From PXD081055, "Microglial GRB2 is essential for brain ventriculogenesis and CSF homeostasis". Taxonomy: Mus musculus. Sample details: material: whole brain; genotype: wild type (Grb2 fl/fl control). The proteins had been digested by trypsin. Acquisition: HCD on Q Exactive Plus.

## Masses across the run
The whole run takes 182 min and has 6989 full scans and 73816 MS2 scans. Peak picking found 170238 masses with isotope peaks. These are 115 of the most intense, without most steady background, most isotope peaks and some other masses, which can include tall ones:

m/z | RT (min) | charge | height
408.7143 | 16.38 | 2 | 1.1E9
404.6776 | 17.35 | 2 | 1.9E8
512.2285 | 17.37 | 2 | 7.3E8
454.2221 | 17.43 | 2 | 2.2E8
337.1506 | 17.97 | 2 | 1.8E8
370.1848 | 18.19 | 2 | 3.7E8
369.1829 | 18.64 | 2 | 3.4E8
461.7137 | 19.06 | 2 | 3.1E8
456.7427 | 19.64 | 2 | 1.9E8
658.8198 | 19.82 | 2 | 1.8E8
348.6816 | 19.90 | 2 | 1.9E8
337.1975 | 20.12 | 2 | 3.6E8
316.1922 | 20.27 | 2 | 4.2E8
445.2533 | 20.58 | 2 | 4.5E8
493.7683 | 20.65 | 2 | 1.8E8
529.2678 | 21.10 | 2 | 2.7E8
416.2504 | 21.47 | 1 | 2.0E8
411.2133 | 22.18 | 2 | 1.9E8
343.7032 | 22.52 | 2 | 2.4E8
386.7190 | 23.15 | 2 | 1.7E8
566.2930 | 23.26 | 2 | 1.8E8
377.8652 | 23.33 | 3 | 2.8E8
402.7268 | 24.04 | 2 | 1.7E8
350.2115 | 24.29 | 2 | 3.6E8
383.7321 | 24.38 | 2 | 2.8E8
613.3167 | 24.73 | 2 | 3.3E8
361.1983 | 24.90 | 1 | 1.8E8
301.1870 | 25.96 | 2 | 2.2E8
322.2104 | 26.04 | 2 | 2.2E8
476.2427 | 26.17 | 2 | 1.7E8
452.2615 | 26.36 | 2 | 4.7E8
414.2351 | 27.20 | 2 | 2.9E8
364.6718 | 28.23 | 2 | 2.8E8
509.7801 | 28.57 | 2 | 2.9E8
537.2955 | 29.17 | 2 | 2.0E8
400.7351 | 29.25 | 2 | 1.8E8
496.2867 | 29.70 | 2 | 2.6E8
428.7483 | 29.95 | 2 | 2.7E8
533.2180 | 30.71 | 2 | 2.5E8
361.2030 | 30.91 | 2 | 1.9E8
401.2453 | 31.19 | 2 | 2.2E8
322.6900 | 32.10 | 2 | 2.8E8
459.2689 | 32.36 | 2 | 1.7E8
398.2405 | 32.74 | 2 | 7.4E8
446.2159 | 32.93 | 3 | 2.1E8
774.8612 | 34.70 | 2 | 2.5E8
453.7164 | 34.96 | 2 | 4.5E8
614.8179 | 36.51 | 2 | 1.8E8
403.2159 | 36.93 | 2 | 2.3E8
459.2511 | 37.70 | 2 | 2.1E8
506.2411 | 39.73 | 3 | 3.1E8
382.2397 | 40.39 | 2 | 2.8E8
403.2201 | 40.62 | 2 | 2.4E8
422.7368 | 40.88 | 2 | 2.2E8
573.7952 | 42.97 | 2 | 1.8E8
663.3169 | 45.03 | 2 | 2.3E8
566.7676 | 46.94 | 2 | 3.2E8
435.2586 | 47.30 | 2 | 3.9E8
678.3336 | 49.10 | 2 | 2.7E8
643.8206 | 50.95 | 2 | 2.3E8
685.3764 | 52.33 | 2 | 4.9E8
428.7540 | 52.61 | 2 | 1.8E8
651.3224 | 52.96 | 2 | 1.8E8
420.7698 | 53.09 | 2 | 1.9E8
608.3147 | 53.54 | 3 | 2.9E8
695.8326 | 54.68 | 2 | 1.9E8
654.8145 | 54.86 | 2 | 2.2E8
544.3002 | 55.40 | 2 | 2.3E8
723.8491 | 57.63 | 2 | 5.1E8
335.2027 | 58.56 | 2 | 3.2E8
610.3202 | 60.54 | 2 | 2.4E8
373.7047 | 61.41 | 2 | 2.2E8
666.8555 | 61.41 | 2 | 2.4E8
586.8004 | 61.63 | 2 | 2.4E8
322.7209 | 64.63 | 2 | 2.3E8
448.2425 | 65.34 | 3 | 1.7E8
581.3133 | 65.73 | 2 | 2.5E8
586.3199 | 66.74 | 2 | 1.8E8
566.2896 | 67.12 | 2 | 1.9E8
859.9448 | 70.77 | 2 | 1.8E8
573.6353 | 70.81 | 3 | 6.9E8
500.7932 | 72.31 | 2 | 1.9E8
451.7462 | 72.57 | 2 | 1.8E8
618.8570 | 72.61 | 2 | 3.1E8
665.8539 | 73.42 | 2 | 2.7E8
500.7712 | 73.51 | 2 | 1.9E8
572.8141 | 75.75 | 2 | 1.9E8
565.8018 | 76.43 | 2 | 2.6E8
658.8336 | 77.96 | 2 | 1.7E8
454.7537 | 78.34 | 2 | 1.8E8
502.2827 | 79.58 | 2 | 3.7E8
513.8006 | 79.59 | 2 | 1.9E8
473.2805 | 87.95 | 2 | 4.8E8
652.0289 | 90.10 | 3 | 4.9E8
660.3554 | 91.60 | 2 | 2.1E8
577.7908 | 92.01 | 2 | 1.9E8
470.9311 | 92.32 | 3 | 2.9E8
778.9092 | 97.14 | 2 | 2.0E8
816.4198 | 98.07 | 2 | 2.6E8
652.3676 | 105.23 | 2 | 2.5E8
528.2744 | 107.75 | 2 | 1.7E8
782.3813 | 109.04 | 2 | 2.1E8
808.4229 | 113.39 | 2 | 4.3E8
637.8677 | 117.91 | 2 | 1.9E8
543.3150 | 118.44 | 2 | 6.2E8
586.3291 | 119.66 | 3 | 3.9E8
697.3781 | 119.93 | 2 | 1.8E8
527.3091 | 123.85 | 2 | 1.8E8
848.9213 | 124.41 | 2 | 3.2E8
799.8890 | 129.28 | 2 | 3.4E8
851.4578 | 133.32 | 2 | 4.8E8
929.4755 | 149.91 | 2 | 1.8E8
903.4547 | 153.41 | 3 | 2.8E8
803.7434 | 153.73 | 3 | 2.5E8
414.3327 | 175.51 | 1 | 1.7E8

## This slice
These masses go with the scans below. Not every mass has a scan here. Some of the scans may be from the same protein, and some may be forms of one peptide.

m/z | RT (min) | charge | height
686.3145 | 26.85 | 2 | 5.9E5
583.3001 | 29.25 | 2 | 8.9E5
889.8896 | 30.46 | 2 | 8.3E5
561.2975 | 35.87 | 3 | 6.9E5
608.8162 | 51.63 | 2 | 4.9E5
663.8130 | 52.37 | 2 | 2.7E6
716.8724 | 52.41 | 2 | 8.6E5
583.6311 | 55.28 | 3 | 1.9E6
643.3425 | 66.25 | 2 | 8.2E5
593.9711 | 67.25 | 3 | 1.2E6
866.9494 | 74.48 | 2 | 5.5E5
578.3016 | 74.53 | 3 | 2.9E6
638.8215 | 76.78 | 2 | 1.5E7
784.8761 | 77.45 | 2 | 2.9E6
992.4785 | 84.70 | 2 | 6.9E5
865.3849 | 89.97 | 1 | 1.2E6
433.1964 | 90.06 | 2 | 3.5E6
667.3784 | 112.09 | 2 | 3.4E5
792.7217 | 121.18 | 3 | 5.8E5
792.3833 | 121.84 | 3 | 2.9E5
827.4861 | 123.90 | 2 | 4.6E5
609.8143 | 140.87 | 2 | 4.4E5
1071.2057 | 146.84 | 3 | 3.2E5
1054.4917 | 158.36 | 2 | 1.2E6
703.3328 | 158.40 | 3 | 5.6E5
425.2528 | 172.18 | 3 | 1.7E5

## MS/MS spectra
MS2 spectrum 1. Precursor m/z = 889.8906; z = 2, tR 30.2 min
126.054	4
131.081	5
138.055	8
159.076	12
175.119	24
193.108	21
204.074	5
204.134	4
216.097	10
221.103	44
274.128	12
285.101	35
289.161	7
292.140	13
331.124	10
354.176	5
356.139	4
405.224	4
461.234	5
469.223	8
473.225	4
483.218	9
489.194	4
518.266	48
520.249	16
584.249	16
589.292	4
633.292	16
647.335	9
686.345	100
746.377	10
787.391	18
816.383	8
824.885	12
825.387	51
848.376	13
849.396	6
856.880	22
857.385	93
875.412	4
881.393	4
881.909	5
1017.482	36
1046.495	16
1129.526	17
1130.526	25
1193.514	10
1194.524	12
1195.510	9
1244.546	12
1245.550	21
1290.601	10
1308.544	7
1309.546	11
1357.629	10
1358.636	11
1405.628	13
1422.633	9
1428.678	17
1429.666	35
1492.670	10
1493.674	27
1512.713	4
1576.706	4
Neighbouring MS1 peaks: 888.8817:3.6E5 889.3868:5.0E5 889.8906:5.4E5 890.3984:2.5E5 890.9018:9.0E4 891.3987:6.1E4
Peaks accounted for: 204.134 y2 +GK, 461.234 y4 +QE, 589.292 y6 +GA, 686.345 y7 +P, 787.391 y8 +T, 1017.482 y10 +ET, 1290.601 y12 +C[Carbamidomethyl]I, 1405.628 y13 +D, 159.076 b2 +SA, 489.194 b5 +SQD, 131.081 a2, 331.124 internal SQD, 354.176 internal PGAQ, 483.218 internal PGAQE
Assignment: SASQDC[Carbamidomethyl]IETTPGAQEGK, strong
Likely also present: HM[Oxidation]ALDM[Oxidation]GNEIDTQNR (2+, m/z 888.88): 175.119 y1, 285.101 b2, 289.161 y2, 356.139 b3, 469.223 b4, 518.266 y4, 584.249 b5, 633.292 y5, 746.377 y6, 1193.514 y10, 1308.544 y11, 1492.670 y13

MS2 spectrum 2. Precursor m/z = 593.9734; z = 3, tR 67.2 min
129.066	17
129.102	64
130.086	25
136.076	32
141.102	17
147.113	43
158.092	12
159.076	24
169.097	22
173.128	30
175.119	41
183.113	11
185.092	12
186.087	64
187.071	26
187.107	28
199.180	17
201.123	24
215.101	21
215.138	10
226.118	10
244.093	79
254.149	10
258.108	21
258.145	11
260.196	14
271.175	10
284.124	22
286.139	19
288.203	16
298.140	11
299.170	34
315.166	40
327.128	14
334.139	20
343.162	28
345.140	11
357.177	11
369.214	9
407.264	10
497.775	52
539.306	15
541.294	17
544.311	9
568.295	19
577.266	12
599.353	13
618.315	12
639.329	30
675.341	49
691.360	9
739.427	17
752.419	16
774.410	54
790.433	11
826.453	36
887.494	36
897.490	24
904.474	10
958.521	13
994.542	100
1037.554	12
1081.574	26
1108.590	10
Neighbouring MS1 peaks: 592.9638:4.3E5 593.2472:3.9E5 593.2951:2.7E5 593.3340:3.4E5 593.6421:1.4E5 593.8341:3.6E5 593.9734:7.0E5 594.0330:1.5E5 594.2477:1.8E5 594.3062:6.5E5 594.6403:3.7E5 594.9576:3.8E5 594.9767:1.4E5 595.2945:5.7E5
Peaks accounted for: 175.119 y1 +R, 288.203 y2 +L, 539.306 y4 +NH, 739.427 y6 +TV, 826.453 y7 +S, 897.490 y8 +A, 994.542 y9 +P, 497.775 y9^2, 1081.574 y10 +S, 541.294 y10^2, 129.066 b2 +AG, 244.093 b3 +D, 343.162 b4 +V, 158.092 y1-NH3, 271.175 y2-NH3, 568.295 y11-NH3^2, 315.166 a4, 258.108 internal DAA, 286.139 internal VDA, 345.140 internal DAAS, 357.177 internal VDAA
Assignment: AGDVVDAASPASTVNHLR, very strong

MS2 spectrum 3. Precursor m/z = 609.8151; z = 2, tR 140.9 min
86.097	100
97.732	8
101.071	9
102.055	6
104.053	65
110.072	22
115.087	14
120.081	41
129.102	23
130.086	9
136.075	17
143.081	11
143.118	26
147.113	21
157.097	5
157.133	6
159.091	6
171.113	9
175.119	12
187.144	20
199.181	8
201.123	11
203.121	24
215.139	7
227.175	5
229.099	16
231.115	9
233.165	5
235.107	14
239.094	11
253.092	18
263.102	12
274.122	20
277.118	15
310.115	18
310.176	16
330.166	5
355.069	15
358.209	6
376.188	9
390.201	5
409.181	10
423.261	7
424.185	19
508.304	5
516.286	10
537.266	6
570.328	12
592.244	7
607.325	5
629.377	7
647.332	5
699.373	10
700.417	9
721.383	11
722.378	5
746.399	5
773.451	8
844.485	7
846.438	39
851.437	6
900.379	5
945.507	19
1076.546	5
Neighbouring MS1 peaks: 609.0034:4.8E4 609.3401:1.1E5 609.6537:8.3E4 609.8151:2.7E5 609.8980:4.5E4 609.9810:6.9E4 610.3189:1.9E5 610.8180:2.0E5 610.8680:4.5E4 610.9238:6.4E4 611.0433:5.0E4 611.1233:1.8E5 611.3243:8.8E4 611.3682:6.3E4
Peaks accounted for: 147.113 y1 +K, 310.176 y2 +Y, 423.261 y3 +L, 570.328 y4 +F, 699.373 y5 +E, 846.438 y6 +F, 945.507 y7 +V, 1076.546 y8 +M, 143.081 b2 +AA, 274.122 b3 +M, 129.102 y1-H2O, 130.086 y1-NH3, 115.087 a2, 203.121 internal MV-CO, 231.115 internal MV, 277.118 internal FE, 376.188 internal VFE, 390.201 internal EFL, 424.185 internal FEF, 537.266 internal FEFL, 86.097 L/I immonium, 102.055 E immonium, 104.053 M immonium, 120.081 F immonium, 136.075 Y immonium
Assignment: AAMVFEFLYK, very strong

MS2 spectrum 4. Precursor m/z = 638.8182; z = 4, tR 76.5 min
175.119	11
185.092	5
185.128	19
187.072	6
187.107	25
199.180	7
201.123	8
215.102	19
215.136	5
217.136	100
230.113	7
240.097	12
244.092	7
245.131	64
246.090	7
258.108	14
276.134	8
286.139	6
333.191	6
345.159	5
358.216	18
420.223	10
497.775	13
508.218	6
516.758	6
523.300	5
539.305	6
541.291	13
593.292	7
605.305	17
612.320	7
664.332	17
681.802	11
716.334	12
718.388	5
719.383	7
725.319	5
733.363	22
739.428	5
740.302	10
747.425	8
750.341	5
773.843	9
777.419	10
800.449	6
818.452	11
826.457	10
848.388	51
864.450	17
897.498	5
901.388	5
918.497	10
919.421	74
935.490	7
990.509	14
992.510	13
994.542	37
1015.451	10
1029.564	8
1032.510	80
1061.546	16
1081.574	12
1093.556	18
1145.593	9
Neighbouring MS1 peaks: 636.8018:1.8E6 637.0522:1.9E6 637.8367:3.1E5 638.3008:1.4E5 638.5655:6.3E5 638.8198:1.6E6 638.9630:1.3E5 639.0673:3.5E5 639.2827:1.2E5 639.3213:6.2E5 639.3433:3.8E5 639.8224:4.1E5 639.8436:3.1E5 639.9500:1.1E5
Peaks accounted for: 175.119 y1 +R, 539.305 y4 +NHL, 739.428 y6 +TV, 826.457 y7 +S, 897.498 y8 +A, 994.542 y9 +P, 497.775 y9^2, 1081.574 y10 +S, 719.383 y14^2, 276.134 b2 +M[Oxidation]K, 541.291 b5 +PPA, 612.320 b6 +A, 1015.451 b10, 508.218 b10^2, 1032.510 y21-H2O^2, 230.113 internal AAS, 244.092 internal AGD, 258.108 internal DAA, 286.139 internal VDA
Assignment: M[Oxidation]KPPAAC[Carbamidomethyl]AGDVVDAASPASTVNHLR via the M+1 peak, very strong

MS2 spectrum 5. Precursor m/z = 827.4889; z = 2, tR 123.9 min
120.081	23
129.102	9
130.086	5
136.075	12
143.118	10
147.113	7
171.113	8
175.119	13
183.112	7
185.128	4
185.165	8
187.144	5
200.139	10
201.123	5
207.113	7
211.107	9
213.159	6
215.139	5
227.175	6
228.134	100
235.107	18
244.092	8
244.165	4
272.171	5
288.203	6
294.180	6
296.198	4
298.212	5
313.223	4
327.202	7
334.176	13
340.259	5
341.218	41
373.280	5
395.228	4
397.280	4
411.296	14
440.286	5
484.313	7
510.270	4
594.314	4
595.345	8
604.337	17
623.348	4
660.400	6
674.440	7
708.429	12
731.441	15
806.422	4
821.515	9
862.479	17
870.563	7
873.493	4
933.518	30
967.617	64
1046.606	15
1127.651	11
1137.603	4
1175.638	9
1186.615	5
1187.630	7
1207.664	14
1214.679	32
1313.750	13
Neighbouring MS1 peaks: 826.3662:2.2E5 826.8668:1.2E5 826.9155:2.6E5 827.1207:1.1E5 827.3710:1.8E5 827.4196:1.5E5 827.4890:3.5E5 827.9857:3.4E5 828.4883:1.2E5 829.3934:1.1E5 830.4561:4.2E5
Peaks accounted for: 147.113 y1 +K, 373.280 y3 +LI, 674.440 y6 +TTV, 870.563 y8 +PV, 967.617 y9 +P, 484.313 y9^2, 1127.651 y10 +C[Carbamidomethyl], 1214.679 y11 +S, 1313.750 y12 +V, 228.134 b2 +LN, 341.218 b3 +I, 440.286 b4 +V, 129.102 y1-H2O, 130.086 y1-NH3, 211.107 b2-NH3, 200.139 a2, 313.223 a3, 183.112 internal VT-H2O, 185.165 internal IV-CO, 201.123 internal VT, 213.159 internal IV, 227.175 internal LI, 294.180 internal PPV, 327.202 internal NIV, 395.228 internal PPVT, 595.345 internal PPVTTV
Assignment: LNIVSC[Carbamidomethyl]PPVTTVLIK, strong
Likely also present: FSNEEIAMATVTALR (2+, m/z 826.91): 175.119 y1, 235.107 b2, 288.203 y2, 660.400 y6, 731.441 y7, 862.479 y8, 933.518 y9, 1046.606 y10, 1175.638 y11

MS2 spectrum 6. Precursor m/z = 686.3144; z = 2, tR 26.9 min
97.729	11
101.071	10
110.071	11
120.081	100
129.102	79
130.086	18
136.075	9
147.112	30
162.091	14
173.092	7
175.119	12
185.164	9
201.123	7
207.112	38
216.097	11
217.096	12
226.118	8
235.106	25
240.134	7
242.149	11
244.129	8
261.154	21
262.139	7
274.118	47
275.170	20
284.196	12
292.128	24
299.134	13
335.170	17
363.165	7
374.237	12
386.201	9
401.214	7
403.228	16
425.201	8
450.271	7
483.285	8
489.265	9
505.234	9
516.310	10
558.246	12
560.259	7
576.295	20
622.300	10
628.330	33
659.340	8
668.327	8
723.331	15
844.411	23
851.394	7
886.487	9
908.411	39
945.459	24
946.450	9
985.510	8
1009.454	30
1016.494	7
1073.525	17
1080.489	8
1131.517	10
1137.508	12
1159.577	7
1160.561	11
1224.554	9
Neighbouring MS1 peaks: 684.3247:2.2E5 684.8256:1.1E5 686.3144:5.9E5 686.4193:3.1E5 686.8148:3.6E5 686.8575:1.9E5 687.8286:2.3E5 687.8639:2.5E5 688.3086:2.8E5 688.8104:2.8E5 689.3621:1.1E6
Peaks accounted for: 147.112 y1 +K, 261.154 y2 +N, 374.237 y3 +L, 489.265 y4 +D, 576.295 y5 +S, 723.331 y6 +M[Oxidation], 851.394 y7 +Q, 908.411 y8 +G, 1009.454 y9 +T, 505.234 y9^2, 1080.489 y10 +A, 1137.508 y11 +G, 1224.554 y12 +S, 235.106 b2 +FS, 292.128 b3 +G, 363.165 b4 +A, 129.102 y1-H2O, 130.086 y1-NH3, 244.129 y2-NH3, 844.411 y8-CH4SO, 945.459 y9-CH4SO, 1016.494 y10-CH4SO, 1073.525 y11-CH4SO, 560.259 y11-H2O^2, 217.096 b2-H2O, 274.118 b3-H2O, 207.112 a2, 335.170 a4, 173.092 internal AT, 216.097 internal SGA, 101.071 Q immonium, 120.081 F immonium
Assignment: FSGATGQM[Oxidation]SDLNK, very strong

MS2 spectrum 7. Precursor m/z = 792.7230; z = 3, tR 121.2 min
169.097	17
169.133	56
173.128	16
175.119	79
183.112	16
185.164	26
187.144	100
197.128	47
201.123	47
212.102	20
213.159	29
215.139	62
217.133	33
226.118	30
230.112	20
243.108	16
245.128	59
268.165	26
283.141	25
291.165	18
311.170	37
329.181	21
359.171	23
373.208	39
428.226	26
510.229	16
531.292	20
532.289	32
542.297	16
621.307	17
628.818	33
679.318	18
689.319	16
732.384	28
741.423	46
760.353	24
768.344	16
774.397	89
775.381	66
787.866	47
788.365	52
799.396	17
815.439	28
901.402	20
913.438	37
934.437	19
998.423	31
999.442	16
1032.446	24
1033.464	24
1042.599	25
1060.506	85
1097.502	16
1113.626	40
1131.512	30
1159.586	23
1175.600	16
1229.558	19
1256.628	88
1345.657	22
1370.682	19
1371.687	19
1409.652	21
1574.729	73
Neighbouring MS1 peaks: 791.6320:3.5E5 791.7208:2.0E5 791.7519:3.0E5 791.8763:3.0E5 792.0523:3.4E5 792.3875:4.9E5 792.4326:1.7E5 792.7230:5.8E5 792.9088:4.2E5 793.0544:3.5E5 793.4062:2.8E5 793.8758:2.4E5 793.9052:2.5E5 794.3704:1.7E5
Peaks accounted for: 175.119 y1 +R, 621.307 y5, 768.344 y6 +M[Oxidation], 1097.502 y9 +VTE, 1409.652 y12 +PSQ, 213.159 b2 +VL, 934.437 y8-CH4SO, 185.164 a2
Assignment: VLMASTSYLPSQVTEM[Oxidation]FNQGR via the M+1 peak, strong

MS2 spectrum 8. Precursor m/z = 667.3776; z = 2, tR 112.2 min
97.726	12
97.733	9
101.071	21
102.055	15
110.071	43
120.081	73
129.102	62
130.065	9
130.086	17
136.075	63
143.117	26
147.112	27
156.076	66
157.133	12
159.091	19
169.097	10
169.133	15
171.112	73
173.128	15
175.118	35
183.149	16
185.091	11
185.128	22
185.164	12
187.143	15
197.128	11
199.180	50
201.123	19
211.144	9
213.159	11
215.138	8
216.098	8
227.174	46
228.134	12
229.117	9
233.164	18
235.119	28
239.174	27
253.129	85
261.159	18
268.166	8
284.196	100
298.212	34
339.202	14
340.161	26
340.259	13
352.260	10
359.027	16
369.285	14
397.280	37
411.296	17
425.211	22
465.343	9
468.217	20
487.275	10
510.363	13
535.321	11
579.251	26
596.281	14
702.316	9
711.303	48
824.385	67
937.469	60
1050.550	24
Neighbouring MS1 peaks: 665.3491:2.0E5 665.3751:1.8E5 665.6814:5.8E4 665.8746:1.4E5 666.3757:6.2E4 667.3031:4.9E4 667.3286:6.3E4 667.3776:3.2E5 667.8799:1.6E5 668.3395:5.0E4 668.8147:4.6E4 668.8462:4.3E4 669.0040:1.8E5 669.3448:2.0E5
Peaks accounted for: 156.076 y1 +H, 253.129 y2 +P, 340.161 y3 +S, 468.217 y5 +GA, 596.281 y6 +Q, 711.303 y7 +D, 824.385 y8 +L, 937.469 y9 +L, 1050.550 y10 +L, 171.112 b2 +VA, 284.196 b3 +L, 397.280 b4 +L, 510.363 b5 +L, 235.119 y2-H2O, 579.251 y6-NH3, 143.117 a2, 369.285 a4, 157.133 internal AL-CO, 185.091 internal SP, 185.128 internal AL, 199.180 internal LL-CO, 201.123 internal LD-CO, 216.098 internal GAS, 227.174 internal LL, 229.117 internal LD, 298.212 internal ALL, 340.259 internal LLL, 411.296 internal ALLL, 101.071 Q immonium, 110.071 H immonium
Assignment: VALLLLDQGASPH, very strong

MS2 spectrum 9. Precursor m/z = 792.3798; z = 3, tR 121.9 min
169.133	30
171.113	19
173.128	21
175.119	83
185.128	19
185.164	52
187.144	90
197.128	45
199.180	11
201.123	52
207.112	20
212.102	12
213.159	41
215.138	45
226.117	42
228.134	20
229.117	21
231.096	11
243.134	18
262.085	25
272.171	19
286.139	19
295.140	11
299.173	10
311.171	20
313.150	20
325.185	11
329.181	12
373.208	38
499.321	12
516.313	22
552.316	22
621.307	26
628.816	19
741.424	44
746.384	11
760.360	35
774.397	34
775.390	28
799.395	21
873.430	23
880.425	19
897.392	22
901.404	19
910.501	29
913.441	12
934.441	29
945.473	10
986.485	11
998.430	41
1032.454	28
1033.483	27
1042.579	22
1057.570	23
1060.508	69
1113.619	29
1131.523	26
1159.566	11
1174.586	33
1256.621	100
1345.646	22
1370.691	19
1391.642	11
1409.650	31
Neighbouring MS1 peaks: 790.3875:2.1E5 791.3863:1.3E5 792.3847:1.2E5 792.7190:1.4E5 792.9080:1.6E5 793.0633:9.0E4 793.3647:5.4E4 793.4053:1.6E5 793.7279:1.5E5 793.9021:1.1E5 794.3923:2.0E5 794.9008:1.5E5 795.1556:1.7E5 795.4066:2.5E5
Peaks accounted for: 175.119 y1 +R, 621.307 y5, 897.392 y7 +EM[Oxidation], 998.430 y8 +T, 1409.650 y12, 213.159 b2 +VL, 934.441 y8-CH4SO, 1345.646 y12-CH4SO, 1391.642 y12-H2O, 185.164 a2
Assignment: VLMASTSYLPSQVTEM[Oxidation]FNQGR, strong

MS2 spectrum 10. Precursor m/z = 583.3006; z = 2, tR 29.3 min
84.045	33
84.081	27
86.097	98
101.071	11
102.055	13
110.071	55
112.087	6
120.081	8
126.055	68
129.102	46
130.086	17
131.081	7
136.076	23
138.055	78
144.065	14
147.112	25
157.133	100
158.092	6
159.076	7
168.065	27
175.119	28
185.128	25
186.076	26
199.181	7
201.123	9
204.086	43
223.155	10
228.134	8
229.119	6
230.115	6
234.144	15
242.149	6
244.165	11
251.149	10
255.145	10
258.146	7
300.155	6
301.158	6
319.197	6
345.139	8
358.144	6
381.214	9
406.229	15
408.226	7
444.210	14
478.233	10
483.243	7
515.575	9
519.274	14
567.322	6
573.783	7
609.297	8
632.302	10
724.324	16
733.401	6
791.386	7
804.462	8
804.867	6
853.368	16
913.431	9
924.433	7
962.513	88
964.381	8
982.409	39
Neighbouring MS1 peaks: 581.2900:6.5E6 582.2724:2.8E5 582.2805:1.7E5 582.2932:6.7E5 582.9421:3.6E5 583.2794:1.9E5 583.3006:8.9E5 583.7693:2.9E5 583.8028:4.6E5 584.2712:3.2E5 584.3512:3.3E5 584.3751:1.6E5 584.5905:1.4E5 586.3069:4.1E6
Peaks accounted for: 147.112 y1 +K, 319.197 y3 +TA, 406.229 y4 +S, 733.401 y7 +DVI, 159.076 b2 +SA, 230.115 b3 +A, 345.139 b4 +D, 444.210 b5 +V, 129.102 y1-H2O, 130.086 y1-NH3, 201.123 y2-NH3, 131.081 a2, 138.055 HexNAc fragment, 144.065 HexNAc fragment, 168.065 HexNAc-2H2O, 186.076 HexNAc-H2O, 204.086 HexNAc, 962.513 Y0, 84.081 K-NH3 immonium, 86.097 L/I immonium
Assignment: SAADVISTAK + O-linked sugar of composition HexNAc1 (+203.079 Da) (site open), strong

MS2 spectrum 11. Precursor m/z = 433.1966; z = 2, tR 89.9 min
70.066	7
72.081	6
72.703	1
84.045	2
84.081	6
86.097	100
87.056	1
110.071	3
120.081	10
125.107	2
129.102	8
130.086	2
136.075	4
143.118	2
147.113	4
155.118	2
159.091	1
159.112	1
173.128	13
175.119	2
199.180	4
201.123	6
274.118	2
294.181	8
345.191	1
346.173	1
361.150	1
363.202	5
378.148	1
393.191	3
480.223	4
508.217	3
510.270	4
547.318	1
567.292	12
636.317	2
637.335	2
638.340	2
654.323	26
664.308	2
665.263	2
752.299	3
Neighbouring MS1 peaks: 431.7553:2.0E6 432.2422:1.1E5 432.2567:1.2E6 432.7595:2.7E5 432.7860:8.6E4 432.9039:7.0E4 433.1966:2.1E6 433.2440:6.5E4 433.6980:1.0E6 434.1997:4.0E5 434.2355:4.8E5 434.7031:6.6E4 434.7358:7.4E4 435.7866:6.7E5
Peaks accounted for: 175.119 y1 +R, 665.263 y5, 752.299 y6 +S, 201.123 b2 +LS, 361.150 b3 +C[Carbamidomethyl], 173.128 a2, 86.097 L/I immonium, 87.056 N immonium
Assignment: LSC[Carbamidomethyl]NDTR, strong

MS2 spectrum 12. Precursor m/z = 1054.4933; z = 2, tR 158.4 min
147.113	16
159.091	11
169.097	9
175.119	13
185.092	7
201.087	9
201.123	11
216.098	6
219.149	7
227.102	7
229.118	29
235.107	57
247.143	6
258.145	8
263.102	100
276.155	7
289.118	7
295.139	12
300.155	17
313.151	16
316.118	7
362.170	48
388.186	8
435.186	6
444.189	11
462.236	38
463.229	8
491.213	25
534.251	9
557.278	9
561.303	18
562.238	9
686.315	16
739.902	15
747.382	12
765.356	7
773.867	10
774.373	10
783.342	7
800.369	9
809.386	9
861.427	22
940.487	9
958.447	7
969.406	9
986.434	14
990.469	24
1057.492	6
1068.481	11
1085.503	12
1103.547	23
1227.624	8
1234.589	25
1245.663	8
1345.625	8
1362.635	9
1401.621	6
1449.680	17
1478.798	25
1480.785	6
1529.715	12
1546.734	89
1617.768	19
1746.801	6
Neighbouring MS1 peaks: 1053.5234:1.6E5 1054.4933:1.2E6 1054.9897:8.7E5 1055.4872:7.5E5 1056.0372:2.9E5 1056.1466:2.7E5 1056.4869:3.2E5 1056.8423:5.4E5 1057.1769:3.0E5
Peaks accounted for: 147.113 y1 +K, 276.155 y2 +E, 462.236 y3 +W, 561.303 y4 +V, 747.382 y5 +W, 861.427 y6 +N, 990.469 y7 +E, 1103.547 y8 +L, 1234.589 y9 +M, 1362.635 y10 +Q, 1449.680 y11 +S, 1546.734 y12 +P, 773.867 y12^2, 1617.768 y13 +A, 809.386 y13^2, 1746.801 y14 +E, 263.102 b2 +DF, 362.170 b3 +V, 491.213 b4 +E, 258.145 y2-H2O, 1345.625 y10-NH3, 1529.715 y12-NH3, 765.356 y12-NH3^2, 235.107 a2, 169.097 internal AP, 185.092 internal PS, 201.087 internal EA, 201.123 internal VE-CO, 216.098 internal SQ, 219.149 internal FV-CO, 229.118 internal VE, 247.143 internal FV, 295.139 internal PSQ-H2O, 300.155 internal VEA, 313.151 internal PSQ, 444.189 internal PSQM, 557.278 internal PSQML, 686.315 internal PSQMLE, 159.091 W immonium, 774.373 y12^2 13C
Assignment: DFVEAPSQMLENWVWEK, very strong

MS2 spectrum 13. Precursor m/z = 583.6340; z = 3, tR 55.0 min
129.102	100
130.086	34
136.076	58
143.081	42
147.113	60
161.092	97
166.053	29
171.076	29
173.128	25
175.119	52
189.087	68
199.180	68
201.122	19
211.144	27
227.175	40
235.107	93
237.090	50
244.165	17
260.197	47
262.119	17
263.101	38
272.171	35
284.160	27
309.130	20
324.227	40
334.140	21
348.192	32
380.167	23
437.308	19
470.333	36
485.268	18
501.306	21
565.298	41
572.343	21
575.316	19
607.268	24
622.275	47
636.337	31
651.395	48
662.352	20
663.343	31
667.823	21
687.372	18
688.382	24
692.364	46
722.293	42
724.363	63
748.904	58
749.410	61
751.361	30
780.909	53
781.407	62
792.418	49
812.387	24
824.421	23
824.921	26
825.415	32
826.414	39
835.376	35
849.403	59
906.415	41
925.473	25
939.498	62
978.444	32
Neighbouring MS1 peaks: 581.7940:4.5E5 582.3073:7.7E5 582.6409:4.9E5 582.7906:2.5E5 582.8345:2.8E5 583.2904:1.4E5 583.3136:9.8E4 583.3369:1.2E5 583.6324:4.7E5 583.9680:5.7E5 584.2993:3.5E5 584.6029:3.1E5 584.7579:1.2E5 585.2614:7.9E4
Peaks accounted for: 147.113 y1 +K, 260.197 y2 +L, 565.298 y5 +SAM[Oxidation], 636.337 y6 +A, 751.361 y7 +D, 667.823 y13^2, 724.363 y14^2 +L, 780.909 y15^2 +I, 824.421 y16^2 +S, 189.087 b2 +TS, 129.102 y1-H2O, 130.086 y1-NH3, 501.306 y5-CH4SO, 572.343 y6-CH4SO, 692.364 y14-CH4SO^2, 748.904 y15-CH4SO^2, 792.418 y16-CH4SO^2, 171.076 b2-H2O, 284.160 b3-H2O, 161.092 a2, 749.410 y15-CH4SO^2 13C, 781.407 y15^2 13C, 824.921 y16^2 13C, 825.415 y16^2 13C2
Assignment: TSILRPGGSEDASAM[Oxidation]LK, very strong

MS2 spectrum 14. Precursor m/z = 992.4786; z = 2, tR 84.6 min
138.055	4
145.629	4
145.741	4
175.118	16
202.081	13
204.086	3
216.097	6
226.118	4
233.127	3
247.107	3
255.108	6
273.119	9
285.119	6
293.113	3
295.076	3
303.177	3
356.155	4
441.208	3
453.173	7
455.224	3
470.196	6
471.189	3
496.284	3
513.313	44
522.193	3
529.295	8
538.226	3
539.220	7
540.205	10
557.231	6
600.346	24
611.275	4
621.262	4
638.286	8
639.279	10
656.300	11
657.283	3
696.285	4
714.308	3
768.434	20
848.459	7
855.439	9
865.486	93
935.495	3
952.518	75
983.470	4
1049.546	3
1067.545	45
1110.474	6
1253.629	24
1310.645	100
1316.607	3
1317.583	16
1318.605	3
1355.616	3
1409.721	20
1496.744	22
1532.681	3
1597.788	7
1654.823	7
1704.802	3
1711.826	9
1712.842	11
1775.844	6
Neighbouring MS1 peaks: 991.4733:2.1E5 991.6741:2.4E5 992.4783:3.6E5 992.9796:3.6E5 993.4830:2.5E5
Peaks accounted for: 175.118 y1 +R, 303.177 y2 +Q, 513.313 y4 +PL, 600.346 y5 +S, 768.434 y7 +PA, 865.486 y8 +P, 952.518 y9 +S, 1067.545 y10 +D, 1253.629 y11 +W, 1310.645 y12 +G, 1409.721 y13 +V, 1496.744 y14 +S, 1597.788 y15 +T, 1654.823 y16 +G, 1711.826 y17 +G, 202.081 b2 +NS, 273.119 b3 +A, 496.284 y4-NH3, 848.459 y8-NH3, 935.495 y9-NH3, 255.108 b3-H2O, 470.196 b6-H2O, 557.231 b7-H2O, 656.300 b8-H2O, 657.283 b8-NH3, 714.308 b9-NH3, 983.470 precursor-H2O^2, 216.097 internal SAG, 1712.842 y17 13C
Assignment: NSAGGTSVGWDSPPASPLQR, very strong

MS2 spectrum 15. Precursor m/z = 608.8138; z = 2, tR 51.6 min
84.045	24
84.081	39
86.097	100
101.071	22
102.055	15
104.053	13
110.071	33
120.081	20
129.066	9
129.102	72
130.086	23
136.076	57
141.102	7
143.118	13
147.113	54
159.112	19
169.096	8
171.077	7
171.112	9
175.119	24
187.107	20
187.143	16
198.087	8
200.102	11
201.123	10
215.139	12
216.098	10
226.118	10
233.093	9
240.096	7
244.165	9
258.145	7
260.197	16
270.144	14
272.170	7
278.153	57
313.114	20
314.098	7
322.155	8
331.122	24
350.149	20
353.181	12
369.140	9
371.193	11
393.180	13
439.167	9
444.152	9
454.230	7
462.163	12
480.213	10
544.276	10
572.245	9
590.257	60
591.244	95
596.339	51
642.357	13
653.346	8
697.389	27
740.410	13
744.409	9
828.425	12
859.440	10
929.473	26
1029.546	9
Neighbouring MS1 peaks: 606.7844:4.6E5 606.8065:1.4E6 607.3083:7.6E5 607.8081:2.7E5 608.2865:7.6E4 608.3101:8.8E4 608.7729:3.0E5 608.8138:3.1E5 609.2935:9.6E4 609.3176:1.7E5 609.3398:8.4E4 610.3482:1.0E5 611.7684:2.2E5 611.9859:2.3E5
Peaks accounted for: 147.113 y1 +K, 244.165 y2 +P, 596.339 y6, 697.389 y7 +T, 828.425 y8 +M, 929.473 y9 +T, 129.102 y1-H2O, 130.086 y1-NH3, 270.144 b3-H2O, 371.193 b4-H2O, 353.181 internal PPAS, 84.081 K-NH3 immonium, 86.097 L/I immonium, 104.053 M immonium
Assignment: SSITMTPPASPK, very strong

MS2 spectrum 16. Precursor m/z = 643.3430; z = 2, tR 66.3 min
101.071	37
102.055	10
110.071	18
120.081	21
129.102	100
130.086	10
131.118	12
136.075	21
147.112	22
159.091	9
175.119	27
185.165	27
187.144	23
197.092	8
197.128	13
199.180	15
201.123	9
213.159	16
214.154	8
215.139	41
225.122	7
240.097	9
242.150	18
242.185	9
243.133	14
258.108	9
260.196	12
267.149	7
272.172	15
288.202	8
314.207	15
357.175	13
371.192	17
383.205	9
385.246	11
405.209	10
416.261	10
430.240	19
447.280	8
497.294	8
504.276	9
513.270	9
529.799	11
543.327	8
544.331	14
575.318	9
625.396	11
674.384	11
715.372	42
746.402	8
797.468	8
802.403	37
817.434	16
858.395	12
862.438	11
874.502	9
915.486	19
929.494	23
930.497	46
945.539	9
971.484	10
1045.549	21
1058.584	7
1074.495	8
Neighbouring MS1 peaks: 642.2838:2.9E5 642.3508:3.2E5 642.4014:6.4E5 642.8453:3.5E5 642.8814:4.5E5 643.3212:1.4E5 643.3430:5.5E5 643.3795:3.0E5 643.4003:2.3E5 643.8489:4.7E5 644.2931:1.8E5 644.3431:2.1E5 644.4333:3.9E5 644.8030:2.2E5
Peaks accounted for: 175.119 y1 +R, 416.261 y3 +LQ, 715.372 y6 +PSD, 802.403 y7 +S, 915.486 y8 +L, 243.133 b2 +LE, 371.192 b3 +Q, 225.122 b2-H2O, 215.139 a2, 357.175 internal DLQ, 101.071 Q immonium, 102.055 E immonium
Assignment: LEQLSPSDLQR, very strong

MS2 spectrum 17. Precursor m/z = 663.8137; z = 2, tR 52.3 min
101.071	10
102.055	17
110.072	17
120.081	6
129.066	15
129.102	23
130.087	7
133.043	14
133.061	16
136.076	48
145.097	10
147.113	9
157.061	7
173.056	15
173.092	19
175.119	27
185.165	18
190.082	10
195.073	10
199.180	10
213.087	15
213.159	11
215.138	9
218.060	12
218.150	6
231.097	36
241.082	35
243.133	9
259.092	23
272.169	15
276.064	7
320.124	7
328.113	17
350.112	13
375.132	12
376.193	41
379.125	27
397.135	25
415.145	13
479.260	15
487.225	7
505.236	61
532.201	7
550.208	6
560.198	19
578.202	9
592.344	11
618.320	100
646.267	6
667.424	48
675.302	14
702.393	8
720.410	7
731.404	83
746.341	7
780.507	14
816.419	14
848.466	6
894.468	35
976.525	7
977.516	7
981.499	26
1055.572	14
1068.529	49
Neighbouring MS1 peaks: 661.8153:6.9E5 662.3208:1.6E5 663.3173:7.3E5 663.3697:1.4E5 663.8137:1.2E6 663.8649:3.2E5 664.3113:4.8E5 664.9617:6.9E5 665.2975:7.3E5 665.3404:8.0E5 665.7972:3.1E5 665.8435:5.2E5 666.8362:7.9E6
Peaks accounted for: 175.119 y1 +R, 376.193 y3 +SN, 505.236 y4 +E, 618.320 y5 +L, 731.404 y6 +L, 894.468 y7 +Y, 981.499 y8 +S, 1068.529 y9 +S, 259.092 b2 +EE, 487.225 y4-H2O, 241.082 b2-H2O, 328.113 b3-H2O, 415.145 b4-H2O, 102.055 a1, 231.097 a2, 215.138 internal LE-CO, 243.133 internal LE, 136.076 Y immonium
Assignment: EESSYLLESNR, very strong

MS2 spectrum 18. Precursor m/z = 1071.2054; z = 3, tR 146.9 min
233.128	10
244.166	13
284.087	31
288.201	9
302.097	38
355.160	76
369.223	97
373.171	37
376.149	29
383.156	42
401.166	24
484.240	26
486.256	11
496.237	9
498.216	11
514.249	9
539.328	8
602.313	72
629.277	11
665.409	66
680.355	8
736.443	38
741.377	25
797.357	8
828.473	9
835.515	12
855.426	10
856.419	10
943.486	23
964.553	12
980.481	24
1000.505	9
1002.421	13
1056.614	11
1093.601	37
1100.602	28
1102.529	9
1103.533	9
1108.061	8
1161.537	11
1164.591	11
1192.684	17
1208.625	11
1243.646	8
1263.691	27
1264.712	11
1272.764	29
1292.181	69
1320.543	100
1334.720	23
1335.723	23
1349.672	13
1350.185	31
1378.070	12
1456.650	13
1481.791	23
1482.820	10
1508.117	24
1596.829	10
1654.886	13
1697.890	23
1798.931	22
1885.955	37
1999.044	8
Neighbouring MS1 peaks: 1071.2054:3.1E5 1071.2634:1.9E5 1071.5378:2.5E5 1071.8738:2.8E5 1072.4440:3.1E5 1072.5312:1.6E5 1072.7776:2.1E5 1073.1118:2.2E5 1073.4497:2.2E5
Peaks accounted for: 369.223 y3 +PPR, 665.409 y6 +PAK, 736.443 y7 +A, 835.515 y8 +V, 964.553 y9 +E, 1093.601 y10 +E, 1192.684 y11 +V, 1263.691 y12 +A, 1334.720 y13 +A, 1481.791 y14 +F, 1596.829 y15 +D, 1697.890 y16 +T, 1798.931 y17 +T, 1885.955 y18 +S, 943.486 y18^2, 1999.044 y19 +L, 1108.061 y21^2 +DT, 1164.591 y22^2 +L, 1243.646 y24^2 +AS, 1292.181 y25^2 +P, 1349.672 y26^2 +D, 302.097 b3 +EGD, 401.166 b4 +V, 514.249 b5 +L, 629.277 b6 +D, 797.357 b8 +PA, 284.087 b3-H2O, 383.156 b4-H2O, 496.237 b5-H2O, 373.171 a4, 486.256 a5, 484.240 internal PASLD, 1335.723 y13 13C, 1350.185 y26^2 13C
Assignment: EGDVLDPASLDTLSTTDFAAVEEVAPAKPPR, very strong

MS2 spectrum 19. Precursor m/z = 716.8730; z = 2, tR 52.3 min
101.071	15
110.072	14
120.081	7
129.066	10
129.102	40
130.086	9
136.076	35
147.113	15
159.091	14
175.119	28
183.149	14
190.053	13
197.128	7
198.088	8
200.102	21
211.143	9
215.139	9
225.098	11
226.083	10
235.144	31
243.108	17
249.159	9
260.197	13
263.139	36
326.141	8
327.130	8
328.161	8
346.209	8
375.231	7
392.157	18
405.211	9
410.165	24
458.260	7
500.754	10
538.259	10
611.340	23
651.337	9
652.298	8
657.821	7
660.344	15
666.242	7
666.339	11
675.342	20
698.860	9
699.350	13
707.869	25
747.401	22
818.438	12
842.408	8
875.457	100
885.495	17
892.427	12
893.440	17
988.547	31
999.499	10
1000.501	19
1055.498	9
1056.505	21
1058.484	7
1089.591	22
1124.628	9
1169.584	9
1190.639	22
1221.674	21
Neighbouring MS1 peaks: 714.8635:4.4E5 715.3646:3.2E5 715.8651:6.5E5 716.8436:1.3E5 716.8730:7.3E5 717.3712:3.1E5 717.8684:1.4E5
Peaks accounted for: 175.119 y1 +R, 405.211 y3 +TE, 747.401 y6 +TQL, 818.438 y7 +A, 875.457 y8 +G, 988.547 y9 +L, 1089.591 y10 +T, 1190.639 y11 +T, 243.108 b2 +QN, 225.098 b2-H2O, 226.083 b2-NH3, 326.141 b3-H2O, 327.130 b3-NH3, 101.071 a1, 707.869 precursor-H2O^2
Assignment: QNTTLGATQLTER, very strong

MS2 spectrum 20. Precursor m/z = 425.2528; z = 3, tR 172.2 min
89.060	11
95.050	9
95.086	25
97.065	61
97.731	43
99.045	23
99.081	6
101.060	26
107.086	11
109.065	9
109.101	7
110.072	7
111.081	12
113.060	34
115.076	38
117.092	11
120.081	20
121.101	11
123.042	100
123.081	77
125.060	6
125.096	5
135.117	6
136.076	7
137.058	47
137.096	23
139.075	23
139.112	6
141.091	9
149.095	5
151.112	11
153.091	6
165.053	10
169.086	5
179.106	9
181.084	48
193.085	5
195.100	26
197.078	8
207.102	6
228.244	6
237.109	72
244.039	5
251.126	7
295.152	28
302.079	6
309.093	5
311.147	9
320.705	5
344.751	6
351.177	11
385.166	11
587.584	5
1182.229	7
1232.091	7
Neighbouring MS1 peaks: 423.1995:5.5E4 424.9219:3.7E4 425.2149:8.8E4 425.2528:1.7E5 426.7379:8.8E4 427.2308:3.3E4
Peaks accounted for: no assignments
Assignment: EDLVKVSEILK via the M+1 peak, weak

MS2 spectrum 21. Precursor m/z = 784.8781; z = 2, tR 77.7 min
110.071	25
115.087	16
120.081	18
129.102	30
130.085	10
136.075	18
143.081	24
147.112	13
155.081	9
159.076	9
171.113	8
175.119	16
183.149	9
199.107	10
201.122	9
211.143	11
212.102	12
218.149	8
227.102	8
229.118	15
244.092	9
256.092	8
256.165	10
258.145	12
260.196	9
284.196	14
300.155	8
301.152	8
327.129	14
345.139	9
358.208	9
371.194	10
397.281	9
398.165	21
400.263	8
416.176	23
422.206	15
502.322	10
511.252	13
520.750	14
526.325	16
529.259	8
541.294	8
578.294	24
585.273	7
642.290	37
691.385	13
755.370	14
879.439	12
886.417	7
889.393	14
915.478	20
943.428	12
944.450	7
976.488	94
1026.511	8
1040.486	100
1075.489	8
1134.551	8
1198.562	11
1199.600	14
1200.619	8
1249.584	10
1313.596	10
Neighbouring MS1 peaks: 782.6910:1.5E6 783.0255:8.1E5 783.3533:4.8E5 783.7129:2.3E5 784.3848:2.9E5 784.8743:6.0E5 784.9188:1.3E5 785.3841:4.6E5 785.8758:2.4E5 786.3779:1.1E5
Peaks accounted for: 147.112 y1 +K, 218.149 y2 +A, 422.206 y4 +GM[Oxidation], 585.273 y5 +Y, 642.290 y6 +G, 755.370 y7 +I, 886.417 y8 +M, 943.428 y9 +G, 1040.486 y10 +P, 520.750 y10^2, 1198.562 y12 +GT, 1313.596 y13 +D, 143.081 b2 +AA, 256.165 b3 +L, 371.194 b4 +D, 529.259 b6 +GT, 129.102 y1-H2O, 130.085 y1-NH3, 201.122 y2-NH3, 358.208 y4-CH4SO, 578.294 y6-CH4SO, 879.439 y9-CH4SO, 976.488 y10-CH4SO, 1249.584 y13-CH4SO, 511.252 b6-H2O, 115.087 a2, 300.155 internal ALD, 136.075 Y immonium
Assignment: AALDGTPGMIGYGM[Oxidation]AK, very strong

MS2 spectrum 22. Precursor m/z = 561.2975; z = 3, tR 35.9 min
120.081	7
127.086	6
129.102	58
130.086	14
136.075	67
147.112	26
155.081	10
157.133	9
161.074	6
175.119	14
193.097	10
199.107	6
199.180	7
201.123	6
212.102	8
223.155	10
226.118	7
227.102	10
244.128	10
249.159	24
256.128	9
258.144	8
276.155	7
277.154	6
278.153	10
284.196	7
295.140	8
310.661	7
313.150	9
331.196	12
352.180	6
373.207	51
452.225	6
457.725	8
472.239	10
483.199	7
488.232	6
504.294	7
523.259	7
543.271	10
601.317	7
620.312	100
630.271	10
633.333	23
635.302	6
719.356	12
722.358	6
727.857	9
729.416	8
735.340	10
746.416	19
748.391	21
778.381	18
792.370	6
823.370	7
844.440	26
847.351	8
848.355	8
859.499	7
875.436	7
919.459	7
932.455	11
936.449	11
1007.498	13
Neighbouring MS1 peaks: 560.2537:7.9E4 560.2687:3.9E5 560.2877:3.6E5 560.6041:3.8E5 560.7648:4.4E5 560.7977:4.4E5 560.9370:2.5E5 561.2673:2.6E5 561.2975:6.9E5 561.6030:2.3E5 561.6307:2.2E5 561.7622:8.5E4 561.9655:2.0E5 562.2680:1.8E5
Peaks accounted for: 147.112 y1 +K, 504.294 y4 +SNR, 633.333 y5 +E, 746.416 y6 +L, 859.499 y7 +L, 727.857 y12^2, 823.370 b7, 129.102 y1-H2O, 130.086 y1-NH3, 719.356 y12-NH3^2, 136.075 Y immonium
Assignment: VKEESSYLLESNRK, strong

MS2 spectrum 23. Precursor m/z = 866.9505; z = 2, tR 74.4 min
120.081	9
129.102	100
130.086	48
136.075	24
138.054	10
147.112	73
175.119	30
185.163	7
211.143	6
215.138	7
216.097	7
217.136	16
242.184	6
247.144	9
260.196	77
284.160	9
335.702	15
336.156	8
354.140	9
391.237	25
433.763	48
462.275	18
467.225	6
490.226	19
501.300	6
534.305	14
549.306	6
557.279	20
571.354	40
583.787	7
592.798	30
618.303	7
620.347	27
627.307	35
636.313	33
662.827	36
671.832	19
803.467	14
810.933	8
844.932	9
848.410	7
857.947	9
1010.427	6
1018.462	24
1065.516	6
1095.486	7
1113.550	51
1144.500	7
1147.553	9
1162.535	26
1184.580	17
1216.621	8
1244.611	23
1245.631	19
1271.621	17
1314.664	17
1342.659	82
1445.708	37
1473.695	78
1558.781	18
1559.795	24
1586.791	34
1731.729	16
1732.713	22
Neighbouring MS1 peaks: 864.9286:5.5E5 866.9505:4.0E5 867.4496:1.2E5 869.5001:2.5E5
Compared with scan 13, this peptide measures about 15.99 Da lighter. The peaks in common include scan 13's y1 and y2. Shifted by that mass: that scan's y5 to 549.306, y6 to 620.347.
Peaks accounted for: 147.112 y1 +K, 260.196 y2 +L, 391.237 y3 +M, 462.275 y4 +A, 549.306 y5 +S, 620.347 y6 +A, 1162.535 y12, 571.354 b5, 1113.550 b11, 557.279 b11^2, 1184.580 b12 +A, 592.798 b12^2, 1271.621 b13 +S, 636.313 b13^2, 1342.659 b14 +A, 671.832 b14^2, 1473.695 b15 +M, 1586.791 b16 +L, 129.102 y1-H2O, 130.086 y1-NH3, 242.184 y2-H2O, 284.160 b3-H2O, 583.787 b12-H2O^2, 627.307 b13-H2O^2, 662.827 b14-H2O^2, 1314.664 a14, 1445.708 a15, 1558.781 a16, 857.947 precursor-H2O^2, 1559.795 a16 13C
Assignment: TSILRPGGSEDASAMLK, strong

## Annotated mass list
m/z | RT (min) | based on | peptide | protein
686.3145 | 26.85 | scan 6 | FSGATGQM[Oxidation]SDLNK | Pi4ka
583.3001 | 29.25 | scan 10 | SAADVISTAK, carrying O-linked sugar of composition HexNAc1 (+203.079 Da) at an undetermined site | Ank3
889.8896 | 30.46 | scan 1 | SASQDC[Carbamidomethyl]IETTPGAQEGK | Apba2
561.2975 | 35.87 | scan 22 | VKEESSYLLESNRK | Rufy3
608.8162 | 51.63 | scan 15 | SSITMTPPASPK | Ank3
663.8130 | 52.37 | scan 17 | EESSYLLESNR | Rufy3
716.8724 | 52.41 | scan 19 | QNTTLGATQLTER | Pi4ka
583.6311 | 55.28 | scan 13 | TSILRPGGSEDASAM[Oxidation]LK | Thop1
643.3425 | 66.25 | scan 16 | LEQLSPSDLQR | Selenoo
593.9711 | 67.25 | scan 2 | AGDVVDAASPASTVNHLR | Thop1
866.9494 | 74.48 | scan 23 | TSILRPGGSEDASAMLK | Thop1
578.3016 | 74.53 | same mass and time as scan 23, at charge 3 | TSILRPGGSEDASAMLK | Thop1
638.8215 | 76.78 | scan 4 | M[Oxidation]KPPAAC[Carbamidomethyl]AGDVVDAASPASTVNHLR via the M+1 peak | Thop1
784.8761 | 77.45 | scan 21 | AALDGTPGMIGYGM[Oxidation]AK | Qdpr
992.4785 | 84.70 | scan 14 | NSAGGTSVGWDSPPASPLQR | Snta1
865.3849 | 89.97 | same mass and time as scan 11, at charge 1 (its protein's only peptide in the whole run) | LSC[Carbamidomethyl]NDTR | Or6c214 (rests on one peptide)
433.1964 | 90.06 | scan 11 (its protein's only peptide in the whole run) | LSC[Carbamidomethyl]NDTR | Or6c214 (rests on one peptide)
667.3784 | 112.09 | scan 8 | VALLLLDQGASPH | Ank3
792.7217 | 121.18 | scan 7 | VLMASTSYLPSQVTEM[Oxidation]FNQGR via the M+1 peak | Wipi2
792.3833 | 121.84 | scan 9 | VLMASTSYLPSQVTEM[Oxidation]FNQGR | Wipi2
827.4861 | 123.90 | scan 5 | LNIVSC[Carbamidomethyl]PPVTTVLIK | Apba2
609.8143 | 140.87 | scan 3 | AAMVFEFLYK | Ap2m1
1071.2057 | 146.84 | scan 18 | EGDVLDPASLDTLSTTDFAAVEEVAPAKPPR | Wdr44
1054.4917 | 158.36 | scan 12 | DFVEAPSQMLENWVWEK | Thop1
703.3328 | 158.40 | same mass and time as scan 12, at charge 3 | DFVEAPSQMLENWVWEK | Thop1
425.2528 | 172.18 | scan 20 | EDLVKVSEILK via the M+1 peak (uncertain) | Ank3, if the peptide is right

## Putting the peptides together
- Scans 1 and 5: 2 peptides of Amyloid-beta A4 precursor protein-binding family A member 2 (Apba2, P98084). These scans cover residues 479-495 and 650-664 of its 750 residues.
- Scans 2, 4, 12, 13 and 23: 4 peptides of Thimet oligopeptidase (Thop1, Q8C1A5). These scans cover residues 1-25, 499-515 and 643-659 of its 687 residues.
- Scans 6 and 19: 2 peptides of Phosphatidylinositol 4-kinase alpha (Pi4ka, E9Q3L2). These scans cover residues 1119-1131 and 1162-1174 of its 2105 residues.
- Scans 8, 10 and 15: 3 peptides of 480-kDa ankyrinG (Ank3, W6PPR4). These scans cover residues 613-625, 1636-1647 and 1683-1692 of its 4332 residues. Scan 20 may belong here too.
- Scans 17 and 22: 2 peptides of Protein RUFY3 (Rufy3, Q9D394). These scans cover residues 316-329 of its 469 residues.